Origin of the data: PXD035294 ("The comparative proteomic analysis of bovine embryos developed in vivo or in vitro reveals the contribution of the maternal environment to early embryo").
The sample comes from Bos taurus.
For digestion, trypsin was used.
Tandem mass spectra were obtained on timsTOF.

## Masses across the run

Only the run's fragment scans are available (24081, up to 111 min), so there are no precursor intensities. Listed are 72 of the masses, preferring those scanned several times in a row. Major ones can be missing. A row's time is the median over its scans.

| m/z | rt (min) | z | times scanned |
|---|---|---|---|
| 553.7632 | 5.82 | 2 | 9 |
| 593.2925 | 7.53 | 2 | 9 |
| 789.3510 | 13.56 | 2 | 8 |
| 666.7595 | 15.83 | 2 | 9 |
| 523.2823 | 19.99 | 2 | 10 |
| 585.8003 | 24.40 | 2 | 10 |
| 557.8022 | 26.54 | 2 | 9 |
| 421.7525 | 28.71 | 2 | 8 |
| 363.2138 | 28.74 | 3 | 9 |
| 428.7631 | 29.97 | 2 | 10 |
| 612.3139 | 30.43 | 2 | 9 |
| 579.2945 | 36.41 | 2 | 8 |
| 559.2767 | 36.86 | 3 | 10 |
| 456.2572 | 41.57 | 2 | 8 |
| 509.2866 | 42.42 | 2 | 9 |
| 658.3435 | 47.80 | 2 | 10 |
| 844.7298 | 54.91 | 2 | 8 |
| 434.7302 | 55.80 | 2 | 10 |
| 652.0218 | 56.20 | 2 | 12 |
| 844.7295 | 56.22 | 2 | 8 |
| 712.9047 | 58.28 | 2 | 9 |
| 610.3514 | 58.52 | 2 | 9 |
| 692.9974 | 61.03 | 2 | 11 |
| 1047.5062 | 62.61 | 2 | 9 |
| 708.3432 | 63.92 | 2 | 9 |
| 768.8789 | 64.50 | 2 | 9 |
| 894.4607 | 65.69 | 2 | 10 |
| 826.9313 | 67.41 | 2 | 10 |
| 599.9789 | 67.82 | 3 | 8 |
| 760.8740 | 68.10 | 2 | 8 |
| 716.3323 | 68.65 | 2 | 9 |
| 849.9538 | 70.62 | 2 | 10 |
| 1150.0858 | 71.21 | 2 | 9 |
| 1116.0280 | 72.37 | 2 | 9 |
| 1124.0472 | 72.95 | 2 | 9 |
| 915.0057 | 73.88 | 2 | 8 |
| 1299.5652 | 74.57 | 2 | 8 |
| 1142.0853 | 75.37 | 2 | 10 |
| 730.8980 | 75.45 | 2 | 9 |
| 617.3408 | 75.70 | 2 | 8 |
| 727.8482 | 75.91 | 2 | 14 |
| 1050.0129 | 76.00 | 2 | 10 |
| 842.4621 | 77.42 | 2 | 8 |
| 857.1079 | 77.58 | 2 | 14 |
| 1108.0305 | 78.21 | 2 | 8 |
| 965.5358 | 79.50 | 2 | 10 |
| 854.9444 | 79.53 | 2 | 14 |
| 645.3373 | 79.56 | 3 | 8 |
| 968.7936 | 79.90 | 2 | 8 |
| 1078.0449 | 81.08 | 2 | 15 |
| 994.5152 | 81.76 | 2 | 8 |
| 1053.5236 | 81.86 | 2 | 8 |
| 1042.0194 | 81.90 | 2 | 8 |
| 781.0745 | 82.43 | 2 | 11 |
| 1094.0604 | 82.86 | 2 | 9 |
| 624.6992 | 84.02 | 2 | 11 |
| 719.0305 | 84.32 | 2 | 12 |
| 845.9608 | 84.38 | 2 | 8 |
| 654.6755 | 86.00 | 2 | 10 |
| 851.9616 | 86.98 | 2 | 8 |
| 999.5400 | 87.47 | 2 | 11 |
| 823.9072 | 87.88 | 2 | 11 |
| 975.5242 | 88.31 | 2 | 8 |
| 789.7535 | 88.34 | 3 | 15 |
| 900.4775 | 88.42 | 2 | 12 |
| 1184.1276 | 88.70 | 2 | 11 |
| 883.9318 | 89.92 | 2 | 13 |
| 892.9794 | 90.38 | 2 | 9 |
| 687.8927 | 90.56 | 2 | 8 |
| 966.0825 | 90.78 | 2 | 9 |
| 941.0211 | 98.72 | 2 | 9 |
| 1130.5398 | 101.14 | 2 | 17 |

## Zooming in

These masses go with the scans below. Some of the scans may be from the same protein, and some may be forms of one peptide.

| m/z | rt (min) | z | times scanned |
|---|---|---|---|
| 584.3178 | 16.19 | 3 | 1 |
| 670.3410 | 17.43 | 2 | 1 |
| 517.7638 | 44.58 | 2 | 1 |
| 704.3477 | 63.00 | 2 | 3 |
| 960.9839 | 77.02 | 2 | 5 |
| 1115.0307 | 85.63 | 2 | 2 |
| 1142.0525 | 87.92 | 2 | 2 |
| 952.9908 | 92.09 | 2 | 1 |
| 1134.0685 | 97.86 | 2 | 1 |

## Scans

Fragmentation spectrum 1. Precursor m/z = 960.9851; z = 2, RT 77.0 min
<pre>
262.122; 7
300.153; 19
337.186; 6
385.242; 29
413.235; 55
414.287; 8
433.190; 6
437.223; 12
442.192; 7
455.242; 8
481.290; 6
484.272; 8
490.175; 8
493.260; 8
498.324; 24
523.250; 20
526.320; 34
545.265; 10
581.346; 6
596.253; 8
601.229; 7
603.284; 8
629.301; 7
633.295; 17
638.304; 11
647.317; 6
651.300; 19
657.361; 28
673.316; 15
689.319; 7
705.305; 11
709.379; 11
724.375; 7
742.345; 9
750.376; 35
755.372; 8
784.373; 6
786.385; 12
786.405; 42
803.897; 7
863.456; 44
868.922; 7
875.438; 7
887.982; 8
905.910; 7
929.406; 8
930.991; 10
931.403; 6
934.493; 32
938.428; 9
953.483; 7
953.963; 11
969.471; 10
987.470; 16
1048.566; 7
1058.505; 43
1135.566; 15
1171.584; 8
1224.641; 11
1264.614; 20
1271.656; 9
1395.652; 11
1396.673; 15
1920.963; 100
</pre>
What each peak is:
y(5): 523.250
y(6) +Q: 651.300
y(7) +V: 750.376
y(8) +I: 863.456
y(9) +A: 934.493
y(11) +SN: 1135.566
y(12) +E: 1264.614
y(13) +M: 1395.652
y(16)²⁺ +DLL: 868.922
b(3) +ALD: 300.153
b(4) +L: 413.235
b(5) +L: 526.320
b(6) +M: 657.361
b(7) +E: 786.405
b(9) +SN: 987.470
b(10) +A: 1058.505
b(11) +I: 1171.584
y(6)-H2O: 633.295
y(13)-H2O²⁺: 689.319
b(9)-H2O: 969.471
a(4): 385.242
a(5): 498.324
prec: 1920.963
Match: ALDLLMESNAIVQSM(+15.99)AAK
P(correct): 0.99
From: 2-amino-3-ketobutyrate coenzyme A ligase, mitochondrial (GCAT, Q0P5L8)

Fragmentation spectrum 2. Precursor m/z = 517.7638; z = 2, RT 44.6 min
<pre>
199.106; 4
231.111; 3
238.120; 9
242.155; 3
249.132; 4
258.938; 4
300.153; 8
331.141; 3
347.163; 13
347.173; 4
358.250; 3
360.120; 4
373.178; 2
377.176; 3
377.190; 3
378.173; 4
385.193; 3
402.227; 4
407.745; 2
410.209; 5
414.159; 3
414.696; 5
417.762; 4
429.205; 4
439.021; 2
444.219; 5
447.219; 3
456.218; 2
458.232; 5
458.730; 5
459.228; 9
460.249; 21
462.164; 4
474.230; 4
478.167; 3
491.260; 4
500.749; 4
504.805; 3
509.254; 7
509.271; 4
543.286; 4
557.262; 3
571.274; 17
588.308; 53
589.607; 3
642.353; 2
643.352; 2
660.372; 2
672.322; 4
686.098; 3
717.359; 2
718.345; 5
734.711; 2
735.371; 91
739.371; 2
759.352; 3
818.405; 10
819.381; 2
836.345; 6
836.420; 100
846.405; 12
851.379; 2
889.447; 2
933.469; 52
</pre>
What each peak is:
y(3) +GDR: 347.163
y(4) +L: 460.249
y(5) +Q: 588.308
y(6) +F: 735.371
y(7) +T: 836.420
y(8) +P: 933.469
b(2) +TP: 199.106
b(3) +T: 300.153
b(4) +F: 447.219
y(5)-NH3: 571.274
y(6)-H2O: 717.359
y(6)-NH3: 718.345
y(7)-H2O: 818.405
y(7)-NH3: 819.381
y(8)-H2O²⁺: 458.232
y(8)-NH3²⁺: 458.730
b(4)-H2O: 429.205
b(5)-H2O: 557.262
prec-NH3²⁺: 509.254
internal TFQ: 377.176
internal PTFQ: 474.230
Match: TPTFQLGDR
P(correct): 0.99
From: Zona pellucida sperm-binding protein 3 (ZP3, P48830)

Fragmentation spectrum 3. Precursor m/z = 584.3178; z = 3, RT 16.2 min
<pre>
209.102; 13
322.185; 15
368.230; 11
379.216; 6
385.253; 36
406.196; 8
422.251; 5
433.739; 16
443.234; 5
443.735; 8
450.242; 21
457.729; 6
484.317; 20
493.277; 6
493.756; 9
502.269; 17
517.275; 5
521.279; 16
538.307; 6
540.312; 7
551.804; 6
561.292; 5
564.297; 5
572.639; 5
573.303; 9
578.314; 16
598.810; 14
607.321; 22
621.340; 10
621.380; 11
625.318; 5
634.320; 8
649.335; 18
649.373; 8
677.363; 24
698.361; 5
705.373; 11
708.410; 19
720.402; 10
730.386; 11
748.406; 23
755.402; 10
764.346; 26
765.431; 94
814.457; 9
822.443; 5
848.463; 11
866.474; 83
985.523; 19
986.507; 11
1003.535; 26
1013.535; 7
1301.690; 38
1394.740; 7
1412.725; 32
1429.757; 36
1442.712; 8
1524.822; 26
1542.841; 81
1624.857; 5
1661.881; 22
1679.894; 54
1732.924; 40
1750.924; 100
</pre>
What each peak is:
y(3) +PLR: 385.253
y(4) +V: 484.317
y(5) +H: 621.380
y(6) +S: 708.410
y(7) +G: 765.431
y(8) +T: 866.474
y(8)²⁺: 433.739
y(9) +H: 1003.535
y(9)²⁺: 502.269
y(10)²⁺ +V: 551.804
y(12) +AQ: 1301.690
y(13) +Q: 1429.757
y(14) +L: 1542.841
y(15) +H: 1679.894
b(2) +AH: 209.102
b(3) +L: 322.185
b(4) +Q: 450.242
b(5) +A: 521.279
b(6) +Q: 649.335
b(7) +V: 748.406
b(8)²⁺ +H: 443.234
b(9) +T: 986.507
b(9)²⁺: 493.756
b(12)²⁺ +GSH: 634.320
y(3)-NH3: 368.230
y(8)-H2O: 848.463
y(9)-H2O: 985.523
y(11)-NH3²⁺: 607.321
y(13)-NH3: 1412.725
y(14)-H2O: 1524.822
y(15)-H2O: 1661.881
b(7)-H2O: 730.386
a(4): 422.251
a(6): 621.340
prec-H2O³⁺: 578.314
prec: 1750.924
Match: AHLQAQVHTGSHVPLR
P(correct): 0.99
From: Zona pellucida sperm-binding protein 3 (ZP3, P48830)

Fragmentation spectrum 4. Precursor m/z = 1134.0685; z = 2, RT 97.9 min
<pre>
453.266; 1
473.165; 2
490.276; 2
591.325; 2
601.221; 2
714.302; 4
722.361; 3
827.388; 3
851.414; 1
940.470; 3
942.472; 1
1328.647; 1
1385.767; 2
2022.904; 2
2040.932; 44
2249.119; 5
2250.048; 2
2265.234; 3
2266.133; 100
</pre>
What each peak is:
y(4): 490.276
y(5) +T: 591.325
y(6) +M: 722.361
y(7) +E: 851.414
y(17): 2040.932
b(4): 453.266
b(7) +MDQ: 827.388
b(8) +I: 940.470
y(17)-H2O: 2022.904
internal PEMD: 473.165
internal PEMDQ: 601.221
internal PEMDQI: 714.302
Match: LIPEMDQIFTEVEMTTLEK
P(correct): 0.90
From: Hypoxia up-regulated protein 1 (HYOU1, A0A3Q1MJM1)

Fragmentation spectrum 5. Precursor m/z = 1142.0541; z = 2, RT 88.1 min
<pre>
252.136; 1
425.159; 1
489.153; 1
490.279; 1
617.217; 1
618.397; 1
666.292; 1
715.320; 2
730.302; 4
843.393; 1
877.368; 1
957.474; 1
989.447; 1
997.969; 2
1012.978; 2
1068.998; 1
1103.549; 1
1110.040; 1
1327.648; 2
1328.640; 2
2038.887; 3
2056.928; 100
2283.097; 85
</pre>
What each peak is:
y(4): 490.279
y(11): 1327.648
y(17): 2056.928
b(6): 715.320
b(7) +Q: 843.393
b(9) +IF: 1103.549
prec: 2283.097
internal PEM(+15.99)DQI: 730.302
y(11) M+1: 1328.640
Match: LIPEM(+15.99)DQIFTEVEMTTLEK
P(correct): 0.90
From: Hypoxia up-regulated protein 1 (HYOU1, A0A3Q1MJM1)

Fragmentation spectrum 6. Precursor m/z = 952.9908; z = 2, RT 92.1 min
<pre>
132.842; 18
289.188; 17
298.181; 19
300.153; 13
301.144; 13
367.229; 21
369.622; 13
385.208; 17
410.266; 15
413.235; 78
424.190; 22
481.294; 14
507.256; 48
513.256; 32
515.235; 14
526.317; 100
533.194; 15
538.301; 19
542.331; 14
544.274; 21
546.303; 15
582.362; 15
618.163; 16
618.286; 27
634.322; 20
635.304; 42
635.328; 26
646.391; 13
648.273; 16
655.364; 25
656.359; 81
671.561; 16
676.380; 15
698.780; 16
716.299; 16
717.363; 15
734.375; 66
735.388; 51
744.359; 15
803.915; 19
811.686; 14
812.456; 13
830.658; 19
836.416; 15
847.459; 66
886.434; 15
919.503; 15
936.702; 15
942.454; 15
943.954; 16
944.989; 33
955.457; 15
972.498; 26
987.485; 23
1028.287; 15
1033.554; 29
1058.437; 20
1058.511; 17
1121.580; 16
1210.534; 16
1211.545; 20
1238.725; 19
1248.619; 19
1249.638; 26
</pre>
Against scan 1, the neutral mass is about 15.99 Da lighter. Shared peaks include that scan's b(3), b(4), b(5), b(9) and b(10). Moved by the same mass: scan 1's y(5) to 507.256, y(7) to 734.375, y(8) to 847.459, y(12) to 1248.619.
What each peak is:
y(3) +AAK: 289.188
y(5) +SM: 507.256
y(6) +Q: 635.328
y(7) +V: 734.375
y(8) +I: 847.459
y(12): 1248.619
b(3) +ALD: 300.153
b(4) +L: 413.235
b(5) +L: 526.317
b(9): 987.485
b(10) +A: 1058.511
y(6)-NH3: 618.286
y(7)-NH3: 717.363
Match: ALDLLMESNAIVQSMAAK
P(correct): 0.99
From: 2-amino-3-ketobutyrate coenzyme A ligase, mitochondrial (GCAT, Q0P5L8)

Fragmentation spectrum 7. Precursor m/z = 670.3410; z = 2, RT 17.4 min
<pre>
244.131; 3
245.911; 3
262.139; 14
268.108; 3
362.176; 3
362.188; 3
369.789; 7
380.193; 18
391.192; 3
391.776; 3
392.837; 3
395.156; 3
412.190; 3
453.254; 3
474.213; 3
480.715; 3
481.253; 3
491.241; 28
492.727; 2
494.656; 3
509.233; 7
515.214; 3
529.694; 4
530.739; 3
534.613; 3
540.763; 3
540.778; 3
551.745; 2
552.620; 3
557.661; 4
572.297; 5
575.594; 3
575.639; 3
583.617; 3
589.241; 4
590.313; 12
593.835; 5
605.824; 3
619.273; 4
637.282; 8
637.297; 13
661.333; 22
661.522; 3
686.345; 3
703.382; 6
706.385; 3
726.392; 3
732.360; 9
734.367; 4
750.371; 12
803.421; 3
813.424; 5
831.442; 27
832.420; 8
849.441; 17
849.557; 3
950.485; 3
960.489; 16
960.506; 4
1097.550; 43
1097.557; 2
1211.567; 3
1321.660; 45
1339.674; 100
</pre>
What each peak is:
y(2) +DK: 262.139
y(4) +TQ: 491.241
y(5) +V: 590.313
y(7) +QL: 831.442
y(8) +E: 960.506
y(9) +H: 1097.557
y(10)²⁺ +L: 605.824
b(3) +ELH: 380.193
b(4) +E: 509.233
b(5) +Q: 637.297
b(6) +L: 750.371
b(7) +V: 849.441
b(8) +T: 950.485
y(2)-H2O: 244.131
y(4)-NH3: 474.213
y(5)-H2O: 572.297
y(9)-NH3²⁺: 540.763
b(3)-H2O: 362.188
b(5)-H2O: 619.273
b(6)-H2O: 732.360
b(7)-NH3: 832.420
prec-H2O²⁺: 661.333
prec: 1339.674
Match: ELHEQLVTQDK
P(correct): 0.99
From: Carnitine O-palmitoyltransferase 2, mitochondrial (CPT2, Q2KJB7)

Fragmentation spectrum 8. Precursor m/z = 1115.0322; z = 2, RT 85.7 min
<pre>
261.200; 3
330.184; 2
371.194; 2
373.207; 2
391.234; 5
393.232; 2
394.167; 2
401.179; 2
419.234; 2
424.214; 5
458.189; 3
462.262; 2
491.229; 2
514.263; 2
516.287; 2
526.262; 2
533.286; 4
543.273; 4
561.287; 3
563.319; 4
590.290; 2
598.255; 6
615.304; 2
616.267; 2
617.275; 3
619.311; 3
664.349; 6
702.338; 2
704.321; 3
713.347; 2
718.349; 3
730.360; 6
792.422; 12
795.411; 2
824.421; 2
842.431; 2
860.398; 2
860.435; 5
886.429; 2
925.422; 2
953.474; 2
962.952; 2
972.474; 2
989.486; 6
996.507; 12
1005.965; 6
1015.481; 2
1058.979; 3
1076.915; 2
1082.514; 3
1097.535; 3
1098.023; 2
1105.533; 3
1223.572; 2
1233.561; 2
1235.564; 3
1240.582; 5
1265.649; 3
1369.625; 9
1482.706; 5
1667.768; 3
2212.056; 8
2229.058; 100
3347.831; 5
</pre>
What each peak is:
y(3) +MLK: 391.234
y(5) +TA: 563.319
y(8) +GAT: 792.422
y(10) +GF: 996.507
y(12) +DE: 1240.582
y(13) +E: 1369.625
y(14) +L: 1482.706
b(4): 373.207
b(6) +ST: 561.287
b(8) +WL: 860.435
b(9) +E: 989.486
b(11) +DE: 1233.561
y(12)-NH3: 1223.572
y(19)-H2O²⁺: 1005.965
b(6)-H2O: 543.273
b(8)-H2O: 842.431
a(6): 533.286
prec: 2229.058
Match: LSATSTWLEDEGFGATTAMLK
P(correct): 0.90
From: Hypoxia up-regulated protein 1 (HYOU1, A0A3Q1MJM1)

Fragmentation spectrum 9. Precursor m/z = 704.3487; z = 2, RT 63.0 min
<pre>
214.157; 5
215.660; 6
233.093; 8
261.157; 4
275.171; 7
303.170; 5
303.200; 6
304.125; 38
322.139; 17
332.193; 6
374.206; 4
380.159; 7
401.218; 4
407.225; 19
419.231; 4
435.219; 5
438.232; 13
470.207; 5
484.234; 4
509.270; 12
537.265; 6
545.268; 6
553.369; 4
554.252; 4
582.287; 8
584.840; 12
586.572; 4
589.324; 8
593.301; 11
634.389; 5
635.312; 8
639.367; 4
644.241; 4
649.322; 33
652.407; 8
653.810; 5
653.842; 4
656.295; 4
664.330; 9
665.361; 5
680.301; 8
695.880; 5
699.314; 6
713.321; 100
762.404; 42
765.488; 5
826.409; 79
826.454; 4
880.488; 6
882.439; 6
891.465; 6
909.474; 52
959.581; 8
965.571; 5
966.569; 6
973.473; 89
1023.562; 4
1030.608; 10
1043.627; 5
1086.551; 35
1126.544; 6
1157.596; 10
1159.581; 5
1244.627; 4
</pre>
What each peak is:
y(3) +GAK: 275.171
y(4) +Y: 438.232
y(5) +A: 509.270
y(6) +M(+15.99): 656.295
y(7) +G: 713.321
y(8) +L: 826.409
y(9) +F: 973.473
y(10) +L: 1086.551
y(11) +A: 1157.596
y(12) +S: 1244.627
b(3) +YSA: 322.139
b(4) +L: 435.219
b(5) +F: 582.287
y(7)-CH4SO: 649.322
y(9)-CH4SO: 909.474
b(2)-H2O: 233.093
b(3)-H2O: 304.125
b(11)-CH4SO: 1126.544
a(4): 407.225
internal LF: 261.157
internal ALF: 332.193
Match: YSALFLGM(+15.99)AYGAK
P(correct): 0.99
From: ATP synthase F(0) complex subunit e, mitochondrial (ATP5ME, Q00361)

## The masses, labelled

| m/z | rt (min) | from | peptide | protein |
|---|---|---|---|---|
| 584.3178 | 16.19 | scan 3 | AHLQAQVHTGSHVPLR | ZP3 |
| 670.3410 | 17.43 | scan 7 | ELHEQLVTQDK | CPT2 |
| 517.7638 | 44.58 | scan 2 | TPTFQLGDR | ZP3 |
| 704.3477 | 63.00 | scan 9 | YSALFLGM(+15.99)AYGAK | ATP5ME |
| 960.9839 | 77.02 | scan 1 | ALDLLMESNAIVQSM(+15.99)AAK | GCAT |
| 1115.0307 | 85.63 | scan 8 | LSATSTWLEDEGFGATTAMLK | HYOU1 |
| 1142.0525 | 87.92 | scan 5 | LIPEM(+15.99)DQIFTEVEMTTLEK | HYOU1 |
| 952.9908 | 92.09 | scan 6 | ALDLLMESNAIVQSMAAK | GCAT |
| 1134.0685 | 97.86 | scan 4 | LIPEMDQIFTEVEMTTLEK | HYOU1 |

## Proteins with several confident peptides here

- Scans 2 and 3: 2 peptides of Zona pellucida sperm-binding protein 3 (ZP3, P48830). These scans cover residues 186-210 of its 421 residues.
- Scans 4, 5 and 8: 2 peptides of Hypoxia up-regulated protein 1 (HYOU1, A0A3Q1MJM1). These scans cover residues 822-842 and 888-906 of its 1049 residues.